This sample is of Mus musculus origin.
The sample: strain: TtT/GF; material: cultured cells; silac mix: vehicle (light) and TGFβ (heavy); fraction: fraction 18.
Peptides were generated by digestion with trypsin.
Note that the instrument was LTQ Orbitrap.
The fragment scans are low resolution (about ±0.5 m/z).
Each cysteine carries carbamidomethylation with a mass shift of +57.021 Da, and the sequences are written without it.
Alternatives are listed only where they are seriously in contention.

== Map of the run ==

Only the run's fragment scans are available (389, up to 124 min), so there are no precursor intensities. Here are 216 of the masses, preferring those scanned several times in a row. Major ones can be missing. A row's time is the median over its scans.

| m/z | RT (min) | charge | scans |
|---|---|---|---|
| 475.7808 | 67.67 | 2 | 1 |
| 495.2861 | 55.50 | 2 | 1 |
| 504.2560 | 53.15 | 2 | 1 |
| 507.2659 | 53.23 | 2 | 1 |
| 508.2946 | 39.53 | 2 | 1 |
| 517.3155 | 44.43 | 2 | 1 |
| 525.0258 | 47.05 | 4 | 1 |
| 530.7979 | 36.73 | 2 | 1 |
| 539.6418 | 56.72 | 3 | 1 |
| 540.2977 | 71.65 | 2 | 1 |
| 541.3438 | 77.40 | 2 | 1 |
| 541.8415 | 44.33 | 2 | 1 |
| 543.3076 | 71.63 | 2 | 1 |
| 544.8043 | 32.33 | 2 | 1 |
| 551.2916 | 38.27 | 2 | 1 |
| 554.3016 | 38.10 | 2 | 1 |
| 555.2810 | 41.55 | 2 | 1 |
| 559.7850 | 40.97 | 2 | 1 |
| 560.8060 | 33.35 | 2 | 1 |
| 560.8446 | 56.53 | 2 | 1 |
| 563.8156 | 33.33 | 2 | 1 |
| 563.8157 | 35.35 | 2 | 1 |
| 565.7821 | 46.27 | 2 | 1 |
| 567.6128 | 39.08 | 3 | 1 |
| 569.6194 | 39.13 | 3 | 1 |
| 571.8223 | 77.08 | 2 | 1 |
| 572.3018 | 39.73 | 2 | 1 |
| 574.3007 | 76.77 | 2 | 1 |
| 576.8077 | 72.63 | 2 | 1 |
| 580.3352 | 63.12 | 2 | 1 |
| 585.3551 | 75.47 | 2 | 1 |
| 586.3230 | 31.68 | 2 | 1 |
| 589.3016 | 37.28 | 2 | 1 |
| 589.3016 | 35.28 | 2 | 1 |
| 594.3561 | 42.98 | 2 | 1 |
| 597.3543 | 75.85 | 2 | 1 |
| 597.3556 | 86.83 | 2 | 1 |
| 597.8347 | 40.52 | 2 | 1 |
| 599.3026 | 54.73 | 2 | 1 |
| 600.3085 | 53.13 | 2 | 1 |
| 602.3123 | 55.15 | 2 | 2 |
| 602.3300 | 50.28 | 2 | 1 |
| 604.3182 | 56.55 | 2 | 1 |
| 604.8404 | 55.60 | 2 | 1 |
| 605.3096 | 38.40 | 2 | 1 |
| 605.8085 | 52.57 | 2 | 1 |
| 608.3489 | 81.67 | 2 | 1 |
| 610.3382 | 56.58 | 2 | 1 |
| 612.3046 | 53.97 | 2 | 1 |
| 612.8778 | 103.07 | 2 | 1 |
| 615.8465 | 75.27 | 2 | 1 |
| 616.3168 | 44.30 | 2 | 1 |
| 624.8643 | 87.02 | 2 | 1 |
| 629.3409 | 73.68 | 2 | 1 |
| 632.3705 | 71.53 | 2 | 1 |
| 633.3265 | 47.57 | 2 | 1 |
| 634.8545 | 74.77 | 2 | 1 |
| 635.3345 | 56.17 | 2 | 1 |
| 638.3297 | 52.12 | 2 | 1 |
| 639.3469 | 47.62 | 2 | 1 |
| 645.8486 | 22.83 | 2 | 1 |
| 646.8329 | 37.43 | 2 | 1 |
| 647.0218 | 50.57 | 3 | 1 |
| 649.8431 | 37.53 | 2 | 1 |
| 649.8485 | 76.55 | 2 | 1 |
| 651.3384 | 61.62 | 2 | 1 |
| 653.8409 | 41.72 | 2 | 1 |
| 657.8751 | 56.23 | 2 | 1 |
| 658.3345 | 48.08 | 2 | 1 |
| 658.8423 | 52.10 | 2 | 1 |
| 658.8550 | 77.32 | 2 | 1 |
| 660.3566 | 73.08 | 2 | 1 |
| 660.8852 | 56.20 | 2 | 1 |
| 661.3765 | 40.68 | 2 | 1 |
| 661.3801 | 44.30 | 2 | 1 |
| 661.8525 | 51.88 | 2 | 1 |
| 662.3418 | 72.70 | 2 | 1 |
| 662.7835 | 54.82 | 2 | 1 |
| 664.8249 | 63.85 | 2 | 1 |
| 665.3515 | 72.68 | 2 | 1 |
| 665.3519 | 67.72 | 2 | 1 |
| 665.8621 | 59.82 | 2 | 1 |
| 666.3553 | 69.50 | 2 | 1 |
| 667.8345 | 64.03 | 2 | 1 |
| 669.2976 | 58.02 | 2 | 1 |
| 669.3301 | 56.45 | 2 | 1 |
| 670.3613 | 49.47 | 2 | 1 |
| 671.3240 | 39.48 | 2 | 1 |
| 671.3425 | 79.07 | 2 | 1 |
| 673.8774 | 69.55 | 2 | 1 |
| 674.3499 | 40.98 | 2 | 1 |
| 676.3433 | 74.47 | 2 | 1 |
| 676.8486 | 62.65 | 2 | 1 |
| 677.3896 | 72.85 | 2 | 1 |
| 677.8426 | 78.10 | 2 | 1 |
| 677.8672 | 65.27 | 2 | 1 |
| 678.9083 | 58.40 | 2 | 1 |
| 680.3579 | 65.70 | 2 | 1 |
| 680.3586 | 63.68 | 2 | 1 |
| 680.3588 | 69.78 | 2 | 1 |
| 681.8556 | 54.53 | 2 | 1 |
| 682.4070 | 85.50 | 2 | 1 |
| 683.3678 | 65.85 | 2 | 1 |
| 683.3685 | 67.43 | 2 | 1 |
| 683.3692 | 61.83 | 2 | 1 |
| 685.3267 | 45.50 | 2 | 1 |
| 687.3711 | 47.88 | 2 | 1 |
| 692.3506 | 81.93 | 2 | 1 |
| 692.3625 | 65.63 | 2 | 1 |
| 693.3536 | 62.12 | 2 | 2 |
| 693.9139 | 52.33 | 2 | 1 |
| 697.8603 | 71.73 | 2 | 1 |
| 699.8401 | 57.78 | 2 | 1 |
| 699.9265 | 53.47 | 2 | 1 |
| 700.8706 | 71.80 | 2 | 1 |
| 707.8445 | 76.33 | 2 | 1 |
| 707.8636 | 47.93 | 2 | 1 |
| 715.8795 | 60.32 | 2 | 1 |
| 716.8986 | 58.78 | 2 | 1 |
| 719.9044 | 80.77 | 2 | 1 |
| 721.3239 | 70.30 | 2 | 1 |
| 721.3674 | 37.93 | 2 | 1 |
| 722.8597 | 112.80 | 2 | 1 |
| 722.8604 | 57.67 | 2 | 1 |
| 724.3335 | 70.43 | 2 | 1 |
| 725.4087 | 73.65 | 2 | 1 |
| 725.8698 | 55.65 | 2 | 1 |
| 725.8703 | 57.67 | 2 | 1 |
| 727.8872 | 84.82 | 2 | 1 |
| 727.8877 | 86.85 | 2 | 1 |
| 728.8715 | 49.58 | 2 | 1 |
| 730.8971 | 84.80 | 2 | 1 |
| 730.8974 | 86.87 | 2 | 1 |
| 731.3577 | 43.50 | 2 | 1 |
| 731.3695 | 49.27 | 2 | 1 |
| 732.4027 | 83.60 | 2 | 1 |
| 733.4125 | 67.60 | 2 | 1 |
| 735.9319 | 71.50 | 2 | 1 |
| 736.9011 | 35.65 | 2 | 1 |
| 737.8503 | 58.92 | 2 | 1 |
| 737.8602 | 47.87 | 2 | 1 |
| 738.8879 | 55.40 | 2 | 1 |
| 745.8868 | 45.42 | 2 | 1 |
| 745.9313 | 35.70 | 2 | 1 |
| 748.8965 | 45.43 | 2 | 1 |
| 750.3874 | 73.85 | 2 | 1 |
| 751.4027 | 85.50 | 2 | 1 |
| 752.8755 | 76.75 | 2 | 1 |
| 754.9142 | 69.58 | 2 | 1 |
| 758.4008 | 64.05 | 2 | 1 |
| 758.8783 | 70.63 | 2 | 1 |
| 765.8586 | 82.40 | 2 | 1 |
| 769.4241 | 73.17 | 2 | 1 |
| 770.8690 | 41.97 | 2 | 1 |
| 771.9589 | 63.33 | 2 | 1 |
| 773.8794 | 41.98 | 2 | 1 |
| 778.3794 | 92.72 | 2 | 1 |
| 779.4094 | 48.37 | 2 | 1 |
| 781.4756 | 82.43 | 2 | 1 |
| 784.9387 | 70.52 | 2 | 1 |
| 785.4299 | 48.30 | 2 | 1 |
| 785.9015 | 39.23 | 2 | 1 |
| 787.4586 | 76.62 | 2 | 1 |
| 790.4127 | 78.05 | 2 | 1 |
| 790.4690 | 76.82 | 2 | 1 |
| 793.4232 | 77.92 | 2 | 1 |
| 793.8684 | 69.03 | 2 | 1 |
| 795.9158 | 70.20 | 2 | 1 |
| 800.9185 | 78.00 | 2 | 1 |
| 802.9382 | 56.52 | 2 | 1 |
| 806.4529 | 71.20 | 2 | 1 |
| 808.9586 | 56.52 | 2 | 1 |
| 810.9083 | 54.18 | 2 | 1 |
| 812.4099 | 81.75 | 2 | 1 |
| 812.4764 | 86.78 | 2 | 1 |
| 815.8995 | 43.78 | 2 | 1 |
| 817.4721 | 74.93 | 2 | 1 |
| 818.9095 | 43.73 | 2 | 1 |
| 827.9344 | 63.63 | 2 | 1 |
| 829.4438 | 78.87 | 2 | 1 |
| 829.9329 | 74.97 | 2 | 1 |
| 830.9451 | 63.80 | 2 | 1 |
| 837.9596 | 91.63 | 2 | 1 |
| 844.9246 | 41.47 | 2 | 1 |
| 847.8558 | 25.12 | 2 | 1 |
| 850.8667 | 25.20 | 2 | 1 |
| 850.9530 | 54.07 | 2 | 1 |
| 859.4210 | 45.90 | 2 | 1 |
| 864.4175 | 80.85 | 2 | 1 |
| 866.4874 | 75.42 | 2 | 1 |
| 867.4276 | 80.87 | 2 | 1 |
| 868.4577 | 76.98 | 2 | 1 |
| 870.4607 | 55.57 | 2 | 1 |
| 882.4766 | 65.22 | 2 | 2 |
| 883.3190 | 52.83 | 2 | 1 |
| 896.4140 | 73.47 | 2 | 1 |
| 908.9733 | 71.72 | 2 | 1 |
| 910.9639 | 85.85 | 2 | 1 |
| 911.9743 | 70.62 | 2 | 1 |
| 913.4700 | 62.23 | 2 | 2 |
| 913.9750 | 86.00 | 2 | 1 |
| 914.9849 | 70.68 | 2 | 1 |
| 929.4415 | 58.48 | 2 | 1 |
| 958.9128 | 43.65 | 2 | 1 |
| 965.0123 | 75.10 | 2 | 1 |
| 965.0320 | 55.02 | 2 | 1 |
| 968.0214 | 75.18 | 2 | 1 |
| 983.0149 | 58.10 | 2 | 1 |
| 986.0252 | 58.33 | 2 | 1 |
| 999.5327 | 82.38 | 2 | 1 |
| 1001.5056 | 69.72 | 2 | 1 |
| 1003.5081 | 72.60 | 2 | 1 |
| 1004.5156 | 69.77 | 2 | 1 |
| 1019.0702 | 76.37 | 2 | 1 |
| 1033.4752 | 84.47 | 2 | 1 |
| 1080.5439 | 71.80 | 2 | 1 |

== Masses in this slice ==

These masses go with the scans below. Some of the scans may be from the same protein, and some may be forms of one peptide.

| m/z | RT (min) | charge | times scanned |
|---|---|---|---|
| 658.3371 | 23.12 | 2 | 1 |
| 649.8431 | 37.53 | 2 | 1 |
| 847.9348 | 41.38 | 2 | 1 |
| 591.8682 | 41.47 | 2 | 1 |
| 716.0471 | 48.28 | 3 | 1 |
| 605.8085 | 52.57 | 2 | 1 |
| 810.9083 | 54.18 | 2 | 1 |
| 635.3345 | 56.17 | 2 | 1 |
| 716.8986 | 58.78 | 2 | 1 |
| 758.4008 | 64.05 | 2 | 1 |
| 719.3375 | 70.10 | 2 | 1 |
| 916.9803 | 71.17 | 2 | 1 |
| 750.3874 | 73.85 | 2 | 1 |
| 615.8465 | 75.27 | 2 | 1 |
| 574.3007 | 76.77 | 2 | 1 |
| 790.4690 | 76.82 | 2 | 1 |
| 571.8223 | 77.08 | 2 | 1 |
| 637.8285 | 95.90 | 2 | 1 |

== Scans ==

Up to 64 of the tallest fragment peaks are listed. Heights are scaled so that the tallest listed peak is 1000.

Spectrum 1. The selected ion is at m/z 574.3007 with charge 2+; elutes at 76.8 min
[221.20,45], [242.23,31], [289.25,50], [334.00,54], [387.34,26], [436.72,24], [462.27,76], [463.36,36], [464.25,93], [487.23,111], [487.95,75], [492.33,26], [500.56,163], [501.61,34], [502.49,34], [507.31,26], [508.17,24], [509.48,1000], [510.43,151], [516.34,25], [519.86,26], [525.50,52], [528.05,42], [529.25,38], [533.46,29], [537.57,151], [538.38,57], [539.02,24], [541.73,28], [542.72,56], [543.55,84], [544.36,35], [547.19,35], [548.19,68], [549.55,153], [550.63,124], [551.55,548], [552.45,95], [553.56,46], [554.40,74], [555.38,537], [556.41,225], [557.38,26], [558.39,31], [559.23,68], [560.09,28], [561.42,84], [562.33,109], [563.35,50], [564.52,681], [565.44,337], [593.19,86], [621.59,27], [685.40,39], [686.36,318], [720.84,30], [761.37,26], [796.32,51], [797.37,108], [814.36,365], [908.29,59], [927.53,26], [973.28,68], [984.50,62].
Likeliest peptide: YGIQMPAFSK(+6.02)
P(correct): 99%
From: Ras GTPase-activating-like protein IQGAP1 (Iqgap1, Q9JKF1) (or a close relative)
Peak assignments: 387.34 = y3; 555.38 = y5; 686.36 = y6; 814.36 = y7; 927.53 = y8; 464.25 = y8²⁺; 984.50 = y9; 221.20 = b2; 462.27 = b4; 593.19 = b5; 761.37 = b7; 908.29 = b8; 796.32 = y7-H2O; 797.37 = y7-NH3; 556.41 = y5 13C

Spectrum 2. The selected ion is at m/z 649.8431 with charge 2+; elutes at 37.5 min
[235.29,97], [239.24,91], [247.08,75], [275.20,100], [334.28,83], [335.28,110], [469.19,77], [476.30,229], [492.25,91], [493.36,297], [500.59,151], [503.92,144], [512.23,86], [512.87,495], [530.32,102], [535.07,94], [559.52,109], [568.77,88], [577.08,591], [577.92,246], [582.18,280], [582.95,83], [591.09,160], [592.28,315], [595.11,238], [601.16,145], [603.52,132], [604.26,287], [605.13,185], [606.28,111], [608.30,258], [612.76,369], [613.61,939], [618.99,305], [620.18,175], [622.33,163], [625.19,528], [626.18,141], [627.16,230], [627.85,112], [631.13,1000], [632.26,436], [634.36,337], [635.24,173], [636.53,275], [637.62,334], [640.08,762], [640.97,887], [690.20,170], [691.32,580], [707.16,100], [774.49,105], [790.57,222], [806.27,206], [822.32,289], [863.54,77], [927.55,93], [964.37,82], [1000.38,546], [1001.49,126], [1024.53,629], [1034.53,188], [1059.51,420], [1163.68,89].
Likeliest peptide: NCPHVVVGTPGR(+6.02)
P(correct): 99%
From: ATP-dependent RNA helicase DDX39A (Ddx39a, Q8VDW0)
Peak assignments: 335.28 = y3; 493.36 = y5; 592.28 = y6; 691.32 = y7; 790.57 = y8; 927.55 = y9; 1024.53 = y10; 512.87 = y10²⁺; 608.30 = b5; 707.16 = b6; 806.27 = b7; 863.54 = b8; 964.37 = b9; 591.09 = b5-NH3; 690.20 = b6-NH3; 247.08 = a2; 640.97 = prec-H2O²⁺

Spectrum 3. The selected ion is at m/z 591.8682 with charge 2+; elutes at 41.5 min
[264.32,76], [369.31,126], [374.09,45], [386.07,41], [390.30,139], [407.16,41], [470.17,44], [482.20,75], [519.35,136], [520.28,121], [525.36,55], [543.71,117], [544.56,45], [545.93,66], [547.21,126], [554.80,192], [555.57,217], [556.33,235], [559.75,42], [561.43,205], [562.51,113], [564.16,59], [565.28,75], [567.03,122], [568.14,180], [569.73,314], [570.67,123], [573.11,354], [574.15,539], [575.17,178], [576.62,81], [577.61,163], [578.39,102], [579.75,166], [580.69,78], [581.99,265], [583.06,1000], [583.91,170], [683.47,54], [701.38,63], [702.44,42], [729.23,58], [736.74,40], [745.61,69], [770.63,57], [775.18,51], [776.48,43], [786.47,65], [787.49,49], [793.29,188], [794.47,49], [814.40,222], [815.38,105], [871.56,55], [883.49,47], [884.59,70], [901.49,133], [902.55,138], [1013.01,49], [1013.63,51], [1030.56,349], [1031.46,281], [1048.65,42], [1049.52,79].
Likeliest peptide: LNR(+6.02)PLTLSEK(+6.02)
P(correct): 99%
From: Aconitate hydratase, mitochondrial (Aco2, Q99KI0)
Peak assignments: 369.31 = y3; 482.20 = y4; 793.29 = y7; 390.30 = b3; 701.38 = b6; 814.40 = b7; 901.49 = b8; 1030.56 = b9; 565.28 = y5-H2O; 776.48 = y7-NH3; 470.17 = b4-NH3; 683.47 = b6-H2O; 883.49 = b8-H2O; 884.59 = b8-NH3; 1013.63 = b9-NH3; 786.47 = a7; 583.06 = prec-H2O²⁺; 794.47 = y7 13C; 815.38 = b7 13C; 1031.46 = b9 13C

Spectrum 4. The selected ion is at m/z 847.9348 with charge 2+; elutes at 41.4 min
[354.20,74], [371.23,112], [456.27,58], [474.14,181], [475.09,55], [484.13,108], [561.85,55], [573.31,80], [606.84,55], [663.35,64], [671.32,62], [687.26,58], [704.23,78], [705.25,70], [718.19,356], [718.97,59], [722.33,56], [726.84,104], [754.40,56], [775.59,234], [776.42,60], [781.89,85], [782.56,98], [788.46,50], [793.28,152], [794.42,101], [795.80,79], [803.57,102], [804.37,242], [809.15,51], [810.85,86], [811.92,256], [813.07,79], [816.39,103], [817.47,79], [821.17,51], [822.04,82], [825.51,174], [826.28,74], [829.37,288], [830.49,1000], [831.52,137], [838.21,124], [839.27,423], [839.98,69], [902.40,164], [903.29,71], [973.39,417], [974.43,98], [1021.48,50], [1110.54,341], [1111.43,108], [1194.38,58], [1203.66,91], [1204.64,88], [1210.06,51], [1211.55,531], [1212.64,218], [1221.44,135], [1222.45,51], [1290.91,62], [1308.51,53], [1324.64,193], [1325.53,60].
Likeliest peptide: NQQITHANNTVSSFK(+6.02)
P(correct): 99%
From: Heat shock protein 105 kDa (Hsph1, Q61699)
Peak assignments: 474.14 = y4; 573.31 = y5; 788.46 = y7; 902.40 = y8; 973.39 = y9; 1110.54 = y10; 1211.55 = y11; 1324.64 = y12; 726.84 = y13²⁺; 371.23 = b3; 484.13 = b4; 722.33 = b6; 793.28 = b7; 1021.48 = b9; 1221.44 = b11; 1308.51 = b12; 781.89 = y14-H2O²⁺; 354.20 = b3-NH3; 704.23 = b6-H2O; 839.27 = prec-H2O²⁺; 475.09 = y4 13C; 794.42 = b7 13C; 903.29 = y8 13C; 974.43 = y9 13C; 1111.43 = y10 13C; 1212.64 = y11 13C; 1222.45 = b11 13C; 1325.53 = y12 13C

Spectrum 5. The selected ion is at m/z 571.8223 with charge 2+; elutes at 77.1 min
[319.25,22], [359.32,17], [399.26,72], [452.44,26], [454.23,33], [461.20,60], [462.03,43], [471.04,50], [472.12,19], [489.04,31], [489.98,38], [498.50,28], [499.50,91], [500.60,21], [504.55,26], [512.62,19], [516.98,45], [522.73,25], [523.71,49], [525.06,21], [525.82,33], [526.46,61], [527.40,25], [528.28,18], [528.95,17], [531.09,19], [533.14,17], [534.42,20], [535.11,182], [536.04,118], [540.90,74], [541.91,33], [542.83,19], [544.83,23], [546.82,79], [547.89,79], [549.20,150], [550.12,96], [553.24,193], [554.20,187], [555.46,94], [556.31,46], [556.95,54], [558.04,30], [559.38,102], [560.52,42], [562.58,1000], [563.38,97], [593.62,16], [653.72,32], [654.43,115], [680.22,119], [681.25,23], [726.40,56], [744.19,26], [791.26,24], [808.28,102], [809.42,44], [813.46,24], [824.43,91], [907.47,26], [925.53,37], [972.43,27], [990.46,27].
Likeliest peptide: CGTGIVGVFVK(+6.02)
P(correct): 99%
From: PDZ and LIM domain protein 1 (Pdlim1, O70400)
Peak assignments: 399.26 = y3; 498.50 = y4; 555.46 = y5; 654.43 = y6; 824.43 = y8; 925.53 = y9; 319.25 = b3; 990.46 = b10; 726.40 = b8-H2O; 972.43 = b10-H2O; 562.58 = prec-H2O²⁺; 556.31 = y5 13C

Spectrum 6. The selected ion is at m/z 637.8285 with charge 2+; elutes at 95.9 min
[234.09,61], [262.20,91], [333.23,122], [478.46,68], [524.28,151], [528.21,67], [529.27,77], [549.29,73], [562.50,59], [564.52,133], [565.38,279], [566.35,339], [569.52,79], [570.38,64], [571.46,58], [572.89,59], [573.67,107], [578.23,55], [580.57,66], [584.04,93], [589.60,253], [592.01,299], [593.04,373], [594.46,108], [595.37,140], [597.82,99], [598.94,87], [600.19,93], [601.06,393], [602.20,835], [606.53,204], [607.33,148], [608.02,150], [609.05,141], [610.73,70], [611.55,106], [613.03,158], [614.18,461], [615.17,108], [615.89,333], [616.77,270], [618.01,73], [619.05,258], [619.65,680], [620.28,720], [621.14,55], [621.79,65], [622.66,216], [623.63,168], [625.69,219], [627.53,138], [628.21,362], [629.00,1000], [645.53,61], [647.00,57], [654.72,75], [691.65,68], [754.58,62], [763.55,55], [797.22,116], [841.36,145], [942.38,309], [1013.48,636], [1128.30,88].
Likeliest peptide: NFATSLYSMIK
P(correct): 80%
Next best: anything else - 20%
Peak assignments: 478.46 = y4; 754.58 = y6; 841.36 = y7; 942.38 = y8; 1013.48 = y9; 262.20 = b2; 333.23 = b3; 797.22 = b7; 234.09 = a2; 629.00 = prec-H2O²⁺

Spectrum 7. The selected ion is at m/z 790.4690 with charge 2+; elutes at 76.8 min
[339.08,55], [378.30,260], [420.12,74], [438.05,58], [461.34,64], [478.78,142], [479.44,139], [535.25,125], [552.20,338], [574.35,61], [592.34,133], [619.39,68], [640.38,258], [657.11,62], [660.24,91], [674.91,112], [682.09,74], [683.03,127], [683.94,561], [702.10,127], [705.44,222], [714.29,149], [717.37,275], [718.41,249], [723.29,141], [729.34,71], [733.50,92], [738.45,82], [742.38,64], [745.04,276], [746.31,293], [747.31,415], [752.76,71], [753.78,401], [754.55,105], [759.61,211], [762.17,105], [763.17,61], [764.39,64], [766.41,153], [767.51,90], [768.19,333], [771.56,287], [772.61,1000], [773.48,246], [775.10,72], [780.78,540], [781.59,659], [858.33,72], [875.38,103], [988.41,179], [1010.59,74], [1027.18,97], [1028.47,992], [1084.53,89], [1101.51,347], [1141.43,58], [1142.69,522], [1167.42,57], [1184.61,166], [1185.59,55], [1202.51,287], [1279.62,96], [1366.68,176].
Likeliest peptide: NVSHNPLLLLTPQK(+6.02)
P(correct): 99%
From: Cytosolic phospholipase A2 (Pla2g4a, P47713)
Peak assignments: 378.30 = y3; 592.34 = y5; 705.44 = y6; 1028.47 = y9; 1142.69 = y10; 1279.62 = y11; 640.38 = y11²⁺; 1366.68 = y12; 683.94 = y12²⁺; 733.50 = y13²⁺; 438.05 = b4; 552.20 = b5; 762.17 = b7; 875.38 = b8; 988.41 = b9; 1101.51 = b10; 1202.51 = b11; 714.29 = b13²⁺; 461.34 = y4-H2O; 574.35 = y5-H2O; 1010.59 = y9-H2O; 420.12 = b4-H2O; 535.25 = b5-NH3; 858.33 = b8-NH3; 1084.53 = b10-NH3; 1184.61 = b11-H2O; 781.59 = prec-H2O²⁺; 763.17 = b7 13C

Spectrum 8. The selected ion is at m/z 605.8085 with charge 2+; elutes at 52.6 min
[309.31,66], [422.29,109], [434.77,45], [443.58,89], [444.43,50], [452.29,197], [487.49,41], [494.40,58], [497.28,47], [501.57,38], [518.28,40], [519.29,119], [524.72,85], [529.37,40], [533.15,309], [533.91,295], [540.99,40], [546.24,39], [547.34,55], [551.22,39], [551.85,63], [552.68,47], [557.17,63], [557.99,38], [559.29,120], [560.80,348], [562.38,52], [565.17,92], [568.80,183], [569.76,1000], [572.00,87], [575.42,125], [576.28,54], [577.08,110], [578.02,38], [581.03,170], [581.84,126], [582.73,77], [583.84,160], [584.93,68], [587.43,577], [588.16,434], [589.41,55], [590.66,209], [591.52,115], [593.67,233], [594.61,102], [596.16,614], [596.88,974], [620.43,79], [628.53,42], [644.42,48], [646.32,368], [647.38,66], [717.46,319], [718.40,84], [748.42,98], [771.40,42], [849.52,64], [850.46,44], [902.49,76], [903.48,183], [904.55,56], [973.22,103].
Likeliest peptide: SGYWASHLAGR(+6.02)
P(correct): 99%
From: UDP-glucose:glycoprotein glucosyltransferase 1 (Uggt1, Q6P5E4)
Peak assignments: 309.31 = y3; 422.29 = y4; 559.29 = y5; 646.32 = y6; 717.46 = y7; 903.48 = y8; 452.29 = y8²⁺; 562.38 = y10²⁺; 565.17 = b5; 902.49 = b8; 771.40 = b7-H2O; 596.88 = prec-H2O²⁺; 647.38 = y6 13C; 718.40 = y7 13C; 904.55 = y8 13C

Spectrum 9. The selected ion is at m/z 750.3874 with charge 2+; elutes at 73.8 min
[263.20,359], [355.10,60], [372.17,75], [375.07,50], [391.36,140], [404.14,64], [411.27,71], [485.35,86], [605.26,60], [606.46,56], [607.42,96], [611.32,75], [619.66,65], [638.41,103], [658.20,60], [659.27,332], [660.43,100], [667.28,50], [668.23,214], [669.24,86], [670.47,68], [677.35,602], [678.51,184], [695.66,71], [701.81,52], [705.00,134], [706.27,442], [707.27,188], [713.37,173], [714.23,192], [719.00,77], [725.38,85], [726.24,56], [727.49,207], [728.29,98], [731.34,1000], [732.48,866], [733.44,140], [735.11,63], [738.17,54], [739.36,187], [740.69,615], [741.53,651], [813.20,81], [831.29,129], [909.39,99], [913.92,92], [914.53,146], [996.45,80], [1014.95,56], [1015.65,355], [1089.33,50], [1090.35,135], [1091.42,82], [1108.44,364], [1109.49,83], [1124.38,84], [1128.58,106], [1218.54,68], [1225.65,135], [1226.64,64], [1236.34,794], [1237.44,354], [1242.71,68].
Likeliest peptide: CPNLTYLNLSGNK(+6.02)
P(correct): 99%
From: Acidic leucine-rich nuclear phosphoprotein 32 family member E (Anp32e, P97822)
Peak assignments: 411.27 = y4; 638.41 = y6; 914.53 = y8; 1015.65 = y9; 1128.58 = y10; 1242.71 = y11; 372.17 = b3; 485.35 = b4; 1225.65 = y11-NH3; 355.10 = b3-NH3; 731.34 = b6-H2O; 741.53 = prec-H2O²⁺; 1226.64 = y11-NH3 13C

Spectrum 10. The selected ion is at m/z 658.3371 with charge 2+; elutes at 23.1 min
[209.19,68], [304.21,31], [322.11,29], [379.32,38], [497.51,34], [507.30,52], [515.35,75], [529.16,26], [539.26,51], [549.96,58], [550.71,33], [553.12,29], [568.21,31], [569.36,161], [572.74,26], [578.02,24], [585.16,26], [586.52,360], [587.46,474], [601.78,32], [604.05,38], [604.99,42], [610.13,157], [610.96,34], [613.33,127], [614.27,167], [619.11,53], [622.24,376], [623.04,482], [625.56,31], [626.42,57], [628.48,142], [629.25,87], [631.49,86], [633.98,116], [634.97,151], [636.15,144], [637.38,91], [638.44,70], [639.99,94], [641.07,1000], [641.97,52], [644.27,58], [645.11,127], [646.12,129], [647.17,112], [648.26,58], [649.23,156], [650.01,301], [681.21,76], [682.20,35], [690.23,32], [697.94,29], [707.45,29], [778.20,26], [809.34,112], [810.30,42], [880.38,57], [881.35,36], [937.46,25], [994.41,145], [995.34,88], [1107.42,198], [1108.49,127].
Likeliest peptide: AHLNAQAACTPR(+6.02)
P(correct): 99%
From: Nestin (Nes, Q6P5H2)
Peak assignments: 379.32 = y3; 539.26 = y4; 610.13 = y5; 681.21 = y6; 809.34 = y7; 880.38 = y8; 994.41 = y9; 1107.42 = y10; 623.04 = y11²⁺; 322.11 = b3; 507.30 = b5; 634.97 = b6; 937.46 = b9; 304.21 = b3-H2O; 649.23 = prec-H2O²⁺; 650.01 = prec-NH3²⁺; 610.96 = y5 13C; 682.20 = y6 13C; 810.30 = y7 13C; 881.35 = y8 13C; 995.34 = y9 13C; 1108.49 = y10 13C

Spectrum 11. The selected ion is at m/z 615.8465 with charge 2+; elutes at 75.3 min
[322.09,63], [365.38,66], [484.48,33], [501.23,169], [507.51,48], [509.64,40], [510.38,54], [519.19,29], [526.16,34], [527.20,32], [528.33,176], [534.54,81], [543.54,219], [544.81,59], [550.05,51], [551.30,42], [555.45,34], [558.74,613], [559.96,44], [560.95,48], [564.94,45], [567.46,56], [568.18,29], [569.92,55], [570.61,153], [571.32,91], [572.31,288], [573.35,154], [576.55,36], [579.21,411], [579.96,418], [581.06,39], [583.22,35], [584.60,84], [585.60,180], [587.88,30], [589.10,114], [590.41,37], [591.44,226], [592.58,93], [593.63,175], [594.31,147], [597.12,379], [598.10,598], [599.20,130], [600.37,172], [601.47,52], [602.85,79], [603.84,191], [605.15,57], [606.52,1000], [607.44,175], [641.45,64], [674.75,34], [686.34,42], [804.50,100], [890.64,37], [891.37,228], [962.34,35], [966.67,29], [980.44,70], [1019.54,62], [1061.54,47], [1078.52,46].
Likeliest peptide: NPQSYLYLVK(+6.02)
P(correct): 99%
From: Unconventional myosin-Ic (Myo1c, Q9WTI7)
Peak assignments: 365.38 = y3; 528.33 = y4; 641.45 = y5; 804.50 = y6; 891.37 = y7; 1019.54 = y8; 558.74 = y9²⁺; 590.41 = b5; 1078.52 = b9; 322.09 = b3-H2O; 572.31 = b5-H2O; 686.34 = b6-NH3; 1061.54 = b9-NH3; 606.52 = prec-H2O²⁺

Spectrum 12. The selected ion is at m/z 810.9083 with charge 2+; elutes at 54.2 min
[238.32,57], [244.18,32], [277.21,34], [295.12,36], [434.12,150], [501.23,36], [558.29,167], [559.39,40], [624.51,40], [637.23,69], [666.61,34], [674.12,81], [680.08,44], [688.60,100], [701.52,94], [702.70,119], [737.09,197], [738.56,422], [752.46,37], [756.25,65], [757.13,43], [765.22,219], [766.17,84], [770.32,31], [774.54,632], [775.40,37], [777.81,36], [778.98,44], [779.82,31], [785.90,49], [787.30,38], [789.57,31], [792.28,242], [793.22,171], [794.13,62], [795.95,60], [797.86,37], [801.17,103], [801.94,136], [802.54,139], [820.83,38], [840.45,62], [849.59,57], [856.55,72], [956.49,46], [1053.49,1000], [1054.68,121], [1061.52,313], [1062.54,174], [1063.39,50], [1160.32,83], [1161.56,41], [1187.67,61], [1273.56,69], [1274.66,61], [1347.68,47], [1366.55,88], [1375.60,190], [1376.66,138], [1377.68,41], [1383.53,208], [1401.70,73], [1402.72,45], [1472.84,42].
Likeliest peptide: CICK(+6.02)PGFQLASDGR(+6.02)
P(correct): 99%
From: Fibrillin-1 (Fbn1, Q61554)
Peak assignments: 238.32 = y2; 624.51 = y6; 752.46 = y7; 956.49 = y9; 1053.49 = y10; 1187.67 = y11; 1347.68 = y12; 674.12 = y12²⁺; 434.12 = b3; 1383.53 = b12; 1366.55 = b12-NH3; 637.23 = a5; 801.94 = prec-H2O²⁺; 1054.68 = y10 13C

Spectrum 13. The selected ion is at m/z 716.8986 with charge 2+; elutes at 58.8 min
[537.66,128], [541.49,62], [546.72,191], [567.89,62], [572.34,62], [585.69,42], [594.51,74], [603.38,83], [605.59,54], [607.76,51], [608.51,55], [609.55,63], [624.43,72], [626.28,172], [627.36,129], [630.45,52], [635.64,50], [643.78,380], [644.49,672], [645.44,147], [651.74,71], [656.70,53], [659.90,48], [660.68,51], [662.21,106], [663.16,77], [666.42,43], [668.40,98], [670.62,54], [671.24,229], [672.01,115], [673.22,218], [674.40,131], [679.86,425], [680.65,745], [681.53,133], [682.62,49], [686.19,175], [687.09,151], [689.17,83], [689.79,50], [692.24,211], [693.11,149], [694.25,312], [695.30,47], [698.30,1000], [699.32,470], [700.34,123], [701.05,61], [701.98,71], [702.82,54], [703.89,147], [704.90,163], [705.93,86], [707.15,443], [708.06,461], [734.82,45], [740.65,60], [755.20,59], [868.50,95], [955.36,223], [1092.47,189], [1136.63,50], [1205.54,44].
Likeliest peptide: NLLHSLQSSGVGSK(+6.02)
P(correct): 90%
From: Stalled ribosome sensor GCN1 (Gcn1, E9PVA8)
Peak assignments: 755.20 = y8; 868.50 = y9; 955.36 = y10; 1092.47 = y11; 546.72 = y11²⁺; 1205.54 = y12; 603.38 = y12²⁺; 659.90 = y13²⁺; 1136.63 = b11; 708.06 = prec-H2O²⁺

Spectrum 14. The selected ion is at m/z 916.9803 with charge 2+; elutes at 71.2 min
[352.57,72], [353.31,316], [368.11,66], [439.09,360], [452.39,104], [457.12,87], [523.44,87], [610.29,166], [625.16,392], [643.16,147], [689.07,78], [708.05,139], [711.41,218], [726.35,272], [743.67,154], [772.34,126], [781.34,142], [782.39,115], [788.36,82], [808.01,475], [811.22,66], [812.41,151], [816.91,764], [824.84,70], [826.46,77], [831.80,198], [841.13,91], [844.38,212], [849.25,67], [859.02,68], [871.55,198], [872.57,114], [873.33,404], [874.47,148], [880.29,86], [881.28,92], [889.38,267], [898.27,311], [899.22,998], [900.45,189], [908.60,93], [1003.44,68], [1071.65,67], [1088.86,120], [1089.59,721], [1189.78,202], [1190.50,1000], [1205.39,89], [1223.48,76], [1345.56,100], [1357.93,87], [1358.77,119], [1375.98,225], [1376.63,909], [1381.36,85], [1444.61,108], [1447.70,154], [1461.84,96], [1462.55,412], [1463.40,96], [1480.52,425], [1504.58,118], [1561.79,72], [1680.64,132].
Likeliest peptide: TVAGGAWTYNTTSAVTVK(+6.02)
P(correct): 99%
From: Large ribosomal subunit protein eL43 (Rpl37a, P61514)
Peak assignments: 353.31 = y3; 452.39 = y4; 523.44 = y5; 610.29 = y6; 711.41 = y7; 812.41 = y8; 1089.59 = y10; 1190.50 = y11; 1376.63 = y12; 689.07 = y12²⁺; 1447.70 = y13; 1504.58 = y14; 1561.79 = y15; 781.34 = y15²⁺; 816.91 = y16²⁺; 457.12 = b6; 643.16 = b7; 1223.48 = b12; 1381.36 = b14; 1480.52 = b15; 1680.64 = b17; 1071.65 = y10-H2O; 808.01 = y16-H2O²⁺; 368.11 = b5-H2O; 439.09 = b6-H2O; 625.16 = b7-H2O; 726.35 = b8-H2O; 889.38 = b9-H2O; 1003.44 = b10-H2O; 1205.39 = b12-H2O; 1462.55 = b15-H2O; 1463.40 = b15-H2O 13C

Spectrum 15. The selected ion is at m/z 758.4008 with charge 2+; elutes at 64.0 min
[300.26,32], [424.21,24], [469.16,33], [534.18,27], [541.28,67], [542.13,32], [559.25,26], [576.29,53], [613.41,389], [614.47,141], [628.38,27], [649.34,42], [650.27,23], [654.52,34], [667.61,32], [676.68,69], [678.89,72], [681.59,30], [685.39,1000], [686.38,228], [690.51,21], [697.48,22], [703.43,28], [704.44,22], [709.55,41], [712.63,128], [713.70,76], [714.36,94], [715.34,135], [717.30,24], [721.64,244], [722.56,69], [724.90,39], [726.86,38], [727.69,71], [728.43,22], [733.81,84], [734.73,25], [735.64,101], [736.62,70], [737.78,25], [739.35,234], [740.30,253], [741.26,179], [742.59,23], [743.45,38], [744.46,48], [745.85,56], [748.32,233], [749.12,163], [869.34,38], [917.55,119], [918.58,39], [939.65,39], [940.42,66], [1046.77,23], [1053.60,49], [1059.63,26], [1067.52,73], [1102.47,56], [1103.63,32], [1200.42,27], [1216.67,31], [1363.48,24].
Likeliest peptide: NNAYLAQSPQLYK(+6.02)
P(correct): 80%
Next best: anything else - 20%
From: Aspartate--tRNA ligase, cytoplasmic (Dars1, Q922B2), if the peptide is right
Peak assignments: 654.52 = y5; 869.34 = y7; 940.42 = y8; 1053.60 = y9; 1216.67 = y10; 300.26 = b3; 576.29 = b5; 559.25 = b5-NH3

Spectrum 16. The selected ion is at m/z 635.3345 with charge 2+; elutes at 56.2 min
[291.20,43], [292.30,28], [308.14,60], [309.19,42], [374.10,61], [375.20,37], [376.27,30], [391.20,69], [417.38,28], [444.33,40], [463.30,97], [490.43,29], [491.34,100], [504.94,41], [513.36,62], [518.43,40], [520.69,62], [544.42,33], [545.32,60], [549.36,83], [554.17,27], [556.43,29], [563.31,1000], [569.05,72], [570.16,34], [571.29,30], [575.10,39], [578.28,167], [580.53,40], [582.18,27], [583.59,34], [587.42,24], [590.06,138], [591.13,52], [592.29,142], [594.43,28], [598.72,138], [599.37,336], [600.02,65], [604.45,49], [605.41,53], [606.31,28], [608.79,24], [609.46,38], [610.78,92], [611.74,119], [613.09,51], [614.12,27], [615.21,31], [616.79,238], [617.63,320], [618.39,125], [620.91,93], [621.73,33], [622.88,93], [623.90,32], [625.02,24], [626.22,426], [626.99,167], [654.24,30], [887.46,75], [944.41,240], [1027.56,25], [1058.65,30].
Likeliest peptide: NPNGPYPYTLK(+6.02)
P(correct): 99%
From: Heterogeneous nuclear ribonucleoprotein L (Hnrnpl, Q8R081)
Peak assignments: 887.46 = y7; 944.41 = y8; 578.28 = y10²⁺; 308.14 = b3-H2O; 626.22 = prec-H2O²⁺

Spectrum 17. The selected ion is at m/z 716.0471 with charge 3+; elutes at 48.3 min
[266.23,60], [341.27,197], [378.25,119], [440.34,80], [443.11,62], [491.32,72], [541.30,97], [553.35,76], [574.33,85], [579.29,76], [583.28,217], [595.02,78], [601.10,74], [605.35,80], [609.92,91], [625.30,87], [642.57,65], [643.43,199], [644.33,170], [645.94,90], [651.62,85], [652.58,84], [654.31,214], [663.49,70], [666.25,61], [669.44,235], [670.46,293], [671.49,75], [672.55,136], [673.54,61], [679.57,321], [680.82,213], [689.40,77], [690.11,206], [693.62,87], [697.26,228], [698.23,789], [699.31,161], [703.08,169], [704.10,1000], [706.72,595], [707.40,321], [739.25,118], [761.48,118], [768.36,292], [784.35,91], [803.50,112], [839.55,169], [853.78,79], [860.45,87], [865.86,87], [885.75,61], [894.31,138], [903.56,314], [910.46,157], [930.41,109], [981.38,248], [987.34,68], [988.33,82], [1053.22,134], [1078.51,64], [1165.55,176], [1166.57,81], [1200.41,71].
Likeliest peptide: TGQEYK(+6.02)PGNPSAAAVQTVSTK(+6.02)
P(correct): 99%
From: Bifunctional glutamate/proline--tRNA ligase (Eprs1, Q8CGC7)
Peak assignments: 341.27 = y3; 440.34 = y4; 541.30 = y5; 768.36 = y7; 839.55 = y8; 910.46 = y9; 784.35 = y16²⁺; 865.86 = y17²⁺; 930.41 = y18²⁺; 663.49 = y19³⁺; 579.29 = b5; 981.38 = b9; 1078.51 = b10; 654.31 = b13²⁺; 690.11 = b14²⁺; 739.25 = b15²⁺; 803.50 = b16²⁺; 853.78 = b17²⁺; 903.56 = b18²⁺; 609.92 = b12-H2O²⁺; 574.33 = b11-H2O²⁺ or y12-H2O²⁺; 583.28 = y12²⁺ or b11²⁺; 1165.55 = y12 or b11

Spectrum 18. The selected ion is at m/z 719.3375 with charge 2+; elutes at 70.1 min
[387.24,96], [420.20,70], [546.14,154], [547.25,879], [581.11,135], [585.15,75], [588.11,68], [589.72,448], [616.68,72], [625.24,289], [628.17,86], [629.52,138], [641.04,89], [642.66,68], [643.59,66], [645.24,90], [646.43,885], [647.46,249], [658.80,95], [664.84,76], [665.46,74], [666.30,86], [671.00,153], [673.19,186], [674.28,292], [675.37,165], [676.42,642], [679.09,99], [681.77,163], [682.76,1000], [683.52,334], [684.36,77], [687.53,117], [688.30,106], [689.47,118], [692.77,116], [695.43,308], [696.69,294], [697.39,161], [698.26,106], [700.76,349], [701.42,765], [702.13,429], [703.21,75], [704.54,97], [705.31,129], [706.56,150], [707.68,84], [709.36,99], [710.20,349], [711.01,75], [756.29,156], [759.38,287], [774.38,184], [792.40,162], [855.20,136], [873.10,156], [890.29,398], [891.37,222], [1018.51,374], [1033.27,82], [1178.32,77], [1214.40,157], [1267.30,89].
Likeliest peptide: STACQMLVCYAK(+6.02)
P(correct): 99%
From: Importin-5 (Ipo5, Q8BKC5)
Peak assignments: 387.24 = y3; 547.25 = y4; 646.43 = y5; 759.38 = y6; 890.29 = y7; 1018.51 = y8; 589.72 = y9²⁺; 625.24 = y10²⁺; 420.20 = b4; 679.09 = b6; 792.40 = b7; 1214.40 = b10; 774.38 = b7-H2O; 710.20 = prec-H2O²⁺; 647.46 = y5 13C

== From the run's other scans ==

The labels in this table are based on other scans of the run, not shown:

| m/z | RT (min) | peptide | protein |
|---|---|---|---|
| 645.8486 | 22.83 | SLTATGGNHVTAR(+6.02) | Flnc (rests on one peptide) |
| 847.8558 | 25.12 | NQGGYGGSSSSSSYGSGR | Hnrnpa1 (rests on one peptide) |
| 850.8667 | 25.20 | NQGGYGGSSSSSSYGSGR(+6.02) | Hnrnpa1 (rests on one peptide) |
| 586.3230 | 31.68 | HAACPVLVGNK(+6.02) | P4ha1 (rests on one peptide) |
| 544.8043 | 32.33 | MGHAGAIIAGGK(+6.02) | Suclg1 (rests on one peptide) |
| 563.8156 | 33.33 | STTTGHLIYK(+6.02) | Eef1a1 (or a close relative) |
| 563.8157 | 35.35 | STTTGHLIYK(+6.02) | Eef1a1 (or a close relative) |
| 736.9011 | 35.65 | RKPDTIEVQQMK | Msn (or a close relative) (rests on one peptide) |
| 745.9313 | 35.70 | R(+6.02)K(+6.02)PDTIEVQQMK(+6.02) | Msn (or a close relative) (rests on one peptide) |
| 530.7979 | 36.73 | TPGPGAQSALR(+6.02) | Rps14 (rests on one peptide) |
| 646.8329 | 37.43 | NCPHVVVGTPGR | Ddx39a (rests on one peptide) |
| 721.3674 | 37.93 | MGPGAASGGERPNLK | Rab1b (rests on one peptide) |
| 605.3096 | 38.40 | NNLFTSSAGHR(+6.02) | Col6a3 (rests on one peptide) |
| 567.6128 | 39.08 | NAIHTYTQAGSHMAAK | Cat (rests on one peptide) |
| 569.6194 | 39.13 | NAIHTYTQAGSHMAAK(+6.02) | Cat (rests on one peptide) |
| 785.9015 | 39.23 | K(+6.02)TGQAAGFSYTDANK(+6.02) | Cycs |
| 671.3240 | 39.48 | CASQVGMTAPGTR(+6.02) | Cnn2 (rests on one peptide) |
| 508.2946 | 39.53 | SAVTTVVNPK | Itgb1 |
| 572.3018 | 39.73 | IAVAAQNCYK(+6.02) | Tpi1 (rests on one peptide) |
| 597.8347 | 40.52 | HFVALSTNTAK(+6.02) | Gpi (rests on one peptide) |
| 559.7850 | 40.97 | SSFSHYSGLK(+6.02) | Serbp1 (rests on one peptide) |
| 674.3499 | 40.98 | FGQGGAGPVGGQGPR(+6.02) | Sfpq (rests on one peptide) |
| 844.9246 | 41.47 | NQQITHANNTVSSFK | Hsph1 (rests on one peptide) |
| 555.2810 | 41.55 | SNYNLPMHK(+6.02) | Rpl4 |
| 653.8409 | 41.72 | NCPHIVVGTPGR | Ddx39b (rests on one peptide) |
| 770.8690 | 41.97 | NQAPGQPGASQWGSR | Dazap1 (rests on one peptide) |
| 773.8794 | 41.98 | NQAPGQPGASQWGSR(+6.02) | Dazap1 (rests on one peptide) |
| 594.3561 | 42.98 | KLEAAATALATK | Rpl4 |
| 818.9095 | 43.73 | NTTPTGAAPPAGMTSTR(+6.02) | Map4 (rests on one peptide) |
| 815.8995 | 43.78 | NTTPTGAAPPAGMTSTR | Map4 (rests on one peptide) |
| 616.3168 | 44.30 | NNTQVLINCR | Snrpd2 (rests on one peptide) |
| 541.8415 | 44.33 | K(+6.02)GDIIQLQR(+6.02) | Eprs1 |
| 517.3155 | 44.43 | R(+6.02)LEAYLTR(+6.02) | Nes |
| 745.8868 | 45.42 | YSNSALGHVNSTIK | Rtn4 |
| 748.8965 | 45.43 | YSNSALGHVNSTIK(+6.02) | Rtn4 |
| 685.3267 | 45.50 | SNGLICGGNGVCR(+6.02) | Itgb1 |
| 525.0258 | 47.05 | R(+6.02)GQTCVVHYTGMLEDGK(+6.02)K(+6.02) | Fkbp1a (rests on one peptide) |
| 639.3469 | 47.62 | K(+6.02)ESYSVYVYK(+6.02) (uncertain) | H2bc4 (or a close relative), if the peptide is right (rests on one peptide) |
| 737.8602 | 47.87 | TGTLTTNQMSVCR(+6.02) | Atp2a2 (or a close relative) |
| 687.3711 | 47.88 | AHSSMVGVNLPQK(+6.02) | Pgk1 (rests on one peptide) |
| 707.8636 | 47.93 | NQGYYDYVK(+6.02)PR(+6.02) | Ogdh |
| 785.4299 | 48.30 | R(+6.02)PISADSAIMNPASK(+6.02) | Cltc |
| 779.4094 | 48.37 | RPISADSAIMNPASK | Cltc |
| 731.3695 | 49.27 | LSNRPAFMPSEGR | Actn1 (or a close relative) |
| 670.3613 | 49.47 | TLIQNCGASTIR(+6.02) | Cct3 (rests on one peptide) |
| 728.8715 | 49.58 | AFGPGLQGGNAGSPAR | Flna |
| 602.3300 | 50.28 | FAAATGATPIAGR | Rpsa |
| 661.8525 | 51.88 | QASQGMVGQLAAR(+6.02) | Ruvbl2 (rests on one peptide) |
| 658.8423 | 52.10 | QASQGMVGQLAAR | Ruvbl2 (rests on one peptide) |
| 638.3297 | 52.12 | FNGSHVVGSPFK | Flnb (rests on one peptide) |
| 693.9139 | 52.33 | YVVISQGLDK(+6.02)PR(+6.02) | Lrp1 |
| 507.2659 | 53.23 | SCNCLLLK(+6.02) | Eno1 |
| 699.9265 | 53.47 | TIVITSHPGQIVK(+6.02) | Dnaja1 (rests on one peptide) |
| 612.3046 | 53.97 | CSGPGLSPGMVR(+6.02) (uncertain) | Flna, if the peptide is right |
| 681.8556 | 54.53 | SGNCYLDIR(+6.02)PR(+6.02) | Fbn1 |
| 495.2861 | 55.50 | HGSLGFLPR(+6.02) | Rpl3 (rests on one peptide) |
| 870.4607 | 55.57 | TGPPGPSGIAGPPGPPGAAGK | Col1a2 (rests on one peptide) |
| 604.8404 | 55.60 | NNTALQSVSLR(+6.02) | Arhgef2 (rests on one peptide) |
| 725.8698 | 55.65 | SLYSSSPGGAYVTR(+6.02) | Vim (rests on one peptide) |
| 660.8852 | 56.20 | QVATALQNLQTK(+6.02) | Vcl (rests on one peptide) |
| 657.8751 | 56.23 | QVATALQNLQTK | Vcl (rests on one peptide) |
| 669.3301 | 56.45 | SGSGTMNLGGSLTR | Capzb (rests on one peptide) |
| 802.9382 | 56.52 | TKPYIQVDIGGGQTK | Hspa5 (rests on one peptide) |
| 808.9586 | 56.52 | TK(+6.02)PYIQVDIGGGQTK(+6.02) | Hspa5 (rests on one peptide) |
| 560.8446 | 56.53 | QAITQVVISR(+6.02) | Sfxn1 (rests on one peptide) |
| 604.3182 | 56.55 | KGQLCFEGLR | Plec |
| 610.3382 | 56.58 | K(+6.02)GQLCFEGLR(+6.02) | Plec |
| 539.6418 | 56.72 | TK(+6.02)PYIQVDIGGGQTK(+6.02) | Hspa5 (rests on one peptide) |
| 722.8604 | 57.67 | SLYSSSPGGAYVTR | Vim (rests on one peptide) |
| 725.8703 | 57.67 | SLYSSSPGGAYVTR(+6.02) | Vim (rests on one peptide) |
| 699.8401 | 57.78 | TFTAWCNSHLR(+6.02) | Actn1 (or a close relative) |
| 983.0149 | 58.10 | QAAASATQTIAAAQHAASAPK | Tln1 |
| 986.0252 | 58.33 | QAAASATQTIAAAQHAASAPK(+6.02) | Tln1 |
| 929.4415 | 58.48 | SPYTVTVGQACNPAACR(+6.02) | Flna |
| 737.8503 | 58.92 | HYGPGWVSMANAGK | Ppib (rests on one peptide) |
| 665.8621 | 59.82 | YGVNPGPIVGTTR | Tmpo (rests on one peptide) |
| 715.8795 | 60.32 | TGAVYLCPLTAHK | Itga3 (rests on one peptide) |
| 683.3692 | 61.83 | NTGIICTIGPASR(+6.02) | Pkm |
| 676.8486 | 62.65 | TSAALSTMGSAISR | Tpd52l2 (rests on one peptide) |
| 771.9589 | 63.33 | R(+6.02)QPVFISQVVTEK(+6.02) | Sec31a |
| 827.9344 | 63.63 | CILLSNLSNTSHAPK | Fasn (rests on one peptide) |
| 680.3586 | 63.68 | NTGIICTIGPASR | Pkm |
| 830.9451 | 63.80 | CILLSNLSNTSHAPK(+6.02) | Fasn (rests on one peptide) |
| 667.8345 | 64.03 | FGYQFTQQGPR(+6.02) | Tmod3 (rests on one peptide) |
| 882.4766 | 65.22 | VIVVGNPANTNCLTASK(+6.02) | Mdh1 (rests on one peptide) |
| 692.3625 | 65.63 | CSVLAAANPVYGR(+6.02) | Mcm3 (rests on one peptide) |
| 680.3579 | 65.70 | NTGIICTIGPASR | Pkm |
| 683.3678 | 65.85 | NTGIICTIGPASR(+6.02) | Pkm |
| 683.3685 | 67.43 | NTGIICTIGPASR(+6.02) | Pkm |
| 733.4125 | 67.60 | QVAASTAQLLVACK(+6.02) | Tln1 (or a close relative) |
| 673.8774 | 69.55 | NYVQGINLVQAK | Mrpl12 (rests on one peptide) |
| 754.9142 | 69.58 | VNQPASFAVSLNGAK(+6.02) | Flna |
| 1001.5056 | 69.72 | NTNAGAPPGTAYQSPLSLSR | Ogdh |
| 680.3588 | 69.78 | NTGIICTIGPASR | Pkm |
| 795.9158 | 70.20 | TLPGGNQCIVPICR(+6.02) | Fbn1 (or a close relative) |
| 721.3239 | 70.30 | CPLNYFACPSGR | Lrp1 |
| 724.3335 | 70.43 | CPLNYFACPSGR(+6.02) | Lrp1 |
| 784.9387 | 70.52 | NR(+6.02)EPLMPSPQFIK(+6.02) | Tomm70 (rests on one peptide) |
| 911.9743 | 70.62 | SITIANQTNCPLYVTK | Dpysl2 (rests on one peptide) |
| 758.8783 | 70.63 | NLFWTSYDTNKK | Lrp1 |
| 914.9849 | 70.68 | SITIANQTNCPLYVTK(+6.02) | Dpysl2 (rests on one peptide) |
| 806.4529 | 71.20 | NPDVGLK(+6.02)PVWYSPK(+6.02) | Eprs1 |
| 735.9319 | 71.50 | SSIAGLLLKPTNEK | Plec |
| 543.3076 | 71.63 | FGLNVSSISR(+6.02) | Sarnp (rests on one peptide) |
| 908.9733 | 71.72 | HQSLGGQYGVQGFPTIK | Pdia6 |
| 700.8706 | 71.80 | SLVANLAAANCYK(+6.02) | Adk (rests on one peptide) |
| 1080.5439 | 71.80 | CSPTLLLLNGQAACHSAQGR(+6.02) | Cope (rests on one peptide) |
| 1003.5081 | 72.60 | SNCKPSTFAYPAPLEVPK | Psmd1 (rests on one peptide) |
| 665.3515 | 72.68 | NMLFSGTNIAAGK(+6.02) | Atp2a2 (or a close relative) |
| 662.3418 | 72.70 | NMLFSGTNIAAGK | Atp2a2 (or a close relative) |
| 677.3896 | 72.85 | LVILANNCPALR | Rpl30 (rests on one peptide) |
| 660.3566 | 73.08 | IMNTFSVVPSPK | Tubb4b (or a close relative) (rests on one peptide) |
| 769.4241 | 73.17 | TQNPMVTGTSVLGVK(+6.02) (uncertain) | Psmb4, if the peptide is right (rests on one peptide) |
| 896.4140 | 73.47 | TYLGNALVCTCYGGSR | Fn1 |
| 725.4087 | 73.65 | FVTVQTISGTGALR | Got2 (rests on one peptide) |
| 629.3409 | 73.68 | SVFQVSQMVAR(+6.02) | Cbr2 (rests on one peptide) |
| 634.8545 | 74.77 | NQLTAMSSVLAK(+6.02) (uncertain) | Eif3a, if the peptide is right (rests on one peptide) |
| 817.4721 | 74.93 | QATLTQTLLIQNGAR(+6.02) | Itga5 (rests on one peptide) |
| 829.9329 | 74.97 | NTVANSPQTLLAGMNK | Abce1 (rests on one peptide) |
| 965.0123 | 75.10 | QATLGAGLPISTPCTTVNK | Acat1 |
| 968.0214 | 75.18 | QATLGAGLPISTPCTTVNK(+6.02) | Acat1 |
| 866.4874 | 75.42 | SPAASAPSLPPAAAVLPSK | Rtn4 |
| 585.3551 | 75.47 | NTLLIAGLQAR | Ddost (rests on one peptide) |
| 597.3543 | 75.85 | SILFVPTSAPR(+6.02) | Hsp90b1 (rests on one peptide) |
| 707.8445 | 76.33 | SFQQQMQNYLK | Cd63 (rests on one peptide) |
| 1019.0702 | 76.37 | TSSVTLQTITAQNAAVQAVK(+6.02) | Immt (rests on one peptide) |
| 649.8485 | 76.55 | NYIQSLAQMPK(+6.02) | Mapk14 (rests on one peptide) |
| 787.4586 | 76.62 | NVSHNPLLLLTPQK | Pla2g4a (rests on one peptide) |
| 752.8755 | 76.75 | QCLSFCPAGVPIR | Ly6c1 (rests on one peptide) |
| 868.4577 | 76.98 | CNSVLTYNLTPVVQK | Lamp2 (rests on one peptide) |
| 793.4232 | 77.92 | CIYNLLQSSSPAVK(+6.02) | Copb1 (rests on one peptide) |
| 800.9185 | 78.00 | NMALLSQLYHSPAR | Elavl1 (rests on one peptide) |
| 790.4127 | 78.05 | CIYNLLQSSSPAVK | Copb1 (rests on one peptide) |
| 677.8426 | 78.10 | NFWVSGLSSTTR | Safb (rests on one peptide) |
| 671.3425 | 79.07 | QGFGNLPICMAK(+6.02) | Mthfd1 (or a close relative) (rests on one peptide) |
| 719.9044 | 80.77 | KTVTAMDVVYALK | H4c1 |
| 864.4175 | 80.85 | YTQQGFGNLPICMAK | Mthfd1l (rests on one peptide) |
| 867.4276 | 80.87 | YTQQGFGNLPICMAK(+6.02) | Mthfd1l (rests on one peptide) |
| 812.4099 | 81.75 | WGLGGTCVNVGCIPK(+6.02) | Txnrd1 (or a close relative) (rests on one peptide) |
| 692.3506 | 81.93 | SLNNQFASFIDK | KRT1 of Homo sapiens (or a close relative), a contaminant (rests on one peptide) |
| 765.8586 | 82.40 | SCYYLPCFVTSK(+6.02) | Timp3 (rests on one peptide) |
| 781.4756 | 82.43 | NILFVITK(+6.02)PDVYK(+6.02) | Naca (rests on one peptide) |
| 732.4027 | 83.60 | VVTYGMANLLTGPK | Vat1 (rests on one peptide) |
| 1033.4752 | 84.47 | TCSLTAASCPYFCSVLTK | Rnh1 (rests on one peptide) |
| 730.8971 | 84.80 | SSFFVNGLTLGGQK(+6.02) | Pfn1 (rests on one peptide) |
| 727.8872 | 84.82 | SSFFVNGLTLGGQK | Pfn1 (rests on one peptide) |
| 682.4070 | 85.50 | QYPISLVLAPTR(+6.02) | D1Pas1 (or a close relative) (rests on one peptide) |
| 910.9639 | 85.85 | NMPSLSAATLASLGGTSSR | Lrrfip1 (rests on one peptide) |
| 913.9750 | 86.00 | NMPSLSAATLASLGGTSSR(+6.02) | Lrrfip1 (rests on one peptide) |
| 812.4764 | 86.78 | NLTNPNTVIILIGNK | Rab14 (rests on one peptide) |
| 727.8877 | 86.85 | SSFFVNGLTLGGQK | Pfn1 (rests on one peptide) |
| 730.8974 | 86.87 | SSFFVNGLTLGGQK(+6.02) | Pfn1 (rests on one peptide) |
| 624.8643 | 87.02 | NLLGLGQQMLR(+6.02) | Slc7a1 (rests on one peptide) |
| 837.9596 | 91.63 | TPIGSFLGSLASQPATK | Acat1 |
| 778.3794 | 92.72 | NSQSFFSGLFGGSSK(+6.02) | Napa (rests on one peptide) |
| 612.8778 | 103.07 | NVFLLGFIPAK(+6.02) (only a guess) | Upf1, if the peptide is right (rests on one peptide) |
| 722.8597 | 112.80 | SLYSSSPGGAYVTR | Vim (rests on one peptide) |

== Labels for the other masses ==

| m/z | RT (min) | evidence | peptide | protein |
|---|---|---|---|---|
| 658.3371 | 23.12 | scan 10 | AHLNAQAACTPR(+6.02) | Nes |
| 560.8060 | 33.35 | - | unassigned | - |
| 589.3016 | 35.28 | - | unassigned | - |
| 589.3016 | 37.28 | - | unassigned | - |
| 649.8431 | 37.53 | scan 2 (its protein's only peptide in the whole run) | NCPHVVVGTPGR(+6.02) | Ddx39a (rests on one peptide) |
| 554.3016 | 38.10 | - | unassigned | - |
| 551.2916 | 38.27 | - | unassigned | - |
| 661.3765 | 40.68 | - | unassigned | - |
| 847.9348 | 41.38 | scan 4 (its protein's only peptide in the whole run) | NQQITHANNTVSSFK(+6.02) | Hsph1 (rests on one peptide) |
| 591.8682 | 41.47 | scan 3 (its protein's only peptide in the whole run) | LNR(+6.02)PLTLSEK(+6.02) | Aco2 (rests on one peptide) |
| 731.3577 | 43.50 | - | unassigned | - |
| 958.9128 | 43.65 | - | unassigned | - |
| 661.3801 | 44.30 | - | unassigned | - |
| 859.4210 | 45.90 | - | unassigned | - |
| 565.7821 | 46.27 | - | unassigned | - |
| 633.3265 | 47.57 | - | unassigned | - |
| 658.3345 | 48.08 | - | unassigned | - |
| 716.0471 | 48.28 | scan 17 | TGQEYK(+6.02)PGNPSAAAVQTVSTK(+6.02) | Eprs1 |
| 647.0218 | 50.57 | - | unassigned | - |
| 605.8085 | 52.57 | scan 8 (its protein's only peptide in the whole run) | SGYWASHLAGR(+6.02) | Uggt1 (rests on one peptide) |
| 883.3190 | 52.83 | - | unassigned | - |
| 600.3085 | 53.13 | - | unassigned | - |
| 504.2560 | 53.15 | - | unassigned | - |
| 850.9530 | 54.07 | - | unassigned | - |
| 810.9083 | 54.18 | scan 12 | CICK(+6.02)PGFQLASDGR(+6.02) | Fbn1 |
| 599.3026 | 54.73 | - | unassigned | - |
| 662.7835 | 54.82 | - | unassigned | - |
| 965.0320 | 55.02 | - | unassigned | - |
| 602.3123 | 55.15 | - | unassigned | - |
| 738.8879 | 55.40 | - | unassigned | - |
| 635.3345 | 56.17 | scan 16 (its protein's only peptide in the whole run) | NPNGPYPYTLK(+6.02) | Hnrnpl (rests on one peptide) |
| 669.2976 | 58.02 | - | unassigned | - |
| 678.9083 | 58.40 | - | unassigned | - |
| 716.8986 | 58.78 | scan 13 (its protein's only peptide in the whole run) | NLLHSLQSSGVGSK(+6.02) | Gcn1 (rests on one peptide) |
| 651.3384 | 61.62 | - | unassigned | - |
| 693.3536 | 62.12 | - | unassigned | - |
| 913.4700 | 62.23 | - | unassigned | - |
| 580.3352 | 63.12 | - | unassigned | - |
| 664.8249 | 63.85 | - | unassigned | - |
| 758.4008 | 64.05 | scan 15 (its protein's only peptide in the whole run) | NNAYLAQSPQLYK(+6.02) (uncertain) | Dars1, if the peptide is right (rests on one peptide) |
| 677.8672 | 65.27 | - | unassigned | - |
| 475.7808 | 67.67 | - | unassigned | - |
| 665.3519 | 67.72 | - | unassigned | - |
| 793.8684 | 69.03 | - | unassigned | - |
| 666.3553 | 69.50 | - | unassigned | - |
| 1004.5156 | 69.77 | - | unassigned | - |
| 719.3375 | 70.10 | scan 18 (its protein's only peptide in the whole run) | STACQMLVCYAK(+6.02) | Ipo5 (rests on one peptide) |
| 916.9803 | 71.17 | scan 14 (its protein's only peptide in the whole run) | TVAGGAWTYNTTSAVTVK(+6.02) | Rpl37a (rests on one peptide) |
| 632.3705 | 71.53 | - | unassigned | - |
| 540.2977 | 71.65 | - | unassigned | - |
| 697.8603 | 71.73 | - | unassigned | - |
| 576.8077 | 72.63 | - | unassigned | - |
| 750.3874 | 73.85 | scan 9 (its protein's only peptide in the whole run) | CPNLTYLNLSGNK(+6.02) | Anp32e (rests on one peptide) |
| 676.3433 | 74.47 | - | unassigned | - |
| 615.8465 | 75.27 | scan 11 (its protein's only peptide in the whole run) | NPQSYLYLVK(+6.02) | Myo1c (rests on one peptide) |
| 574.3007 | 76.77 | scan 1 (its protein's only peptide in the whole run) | YGIQMPAFSK(+6.02) | Iqgap1 (or a close relative) (rests on one peptide) |
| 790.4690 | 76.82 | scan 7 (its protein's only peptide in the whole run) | NVSHNPLLLLTPQK(+6.02) | Pla2g4a (rests on one peptide) |
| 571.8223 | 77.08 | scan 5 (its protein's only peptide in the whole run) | CGTGIVGVFVK(+6.02) | Pdlim1 (rests on one peptide) |
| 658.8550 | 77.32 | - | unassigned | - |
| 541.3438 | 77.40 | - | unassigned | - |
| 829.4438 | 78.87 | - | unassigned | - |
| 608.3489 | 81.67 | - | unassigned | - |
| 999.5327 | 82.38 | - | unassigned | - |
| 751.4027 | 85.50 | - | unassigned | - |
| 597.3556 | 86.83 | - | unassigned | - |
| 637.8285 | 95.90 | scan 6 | NFATSLYSMIK (uncertain) | - |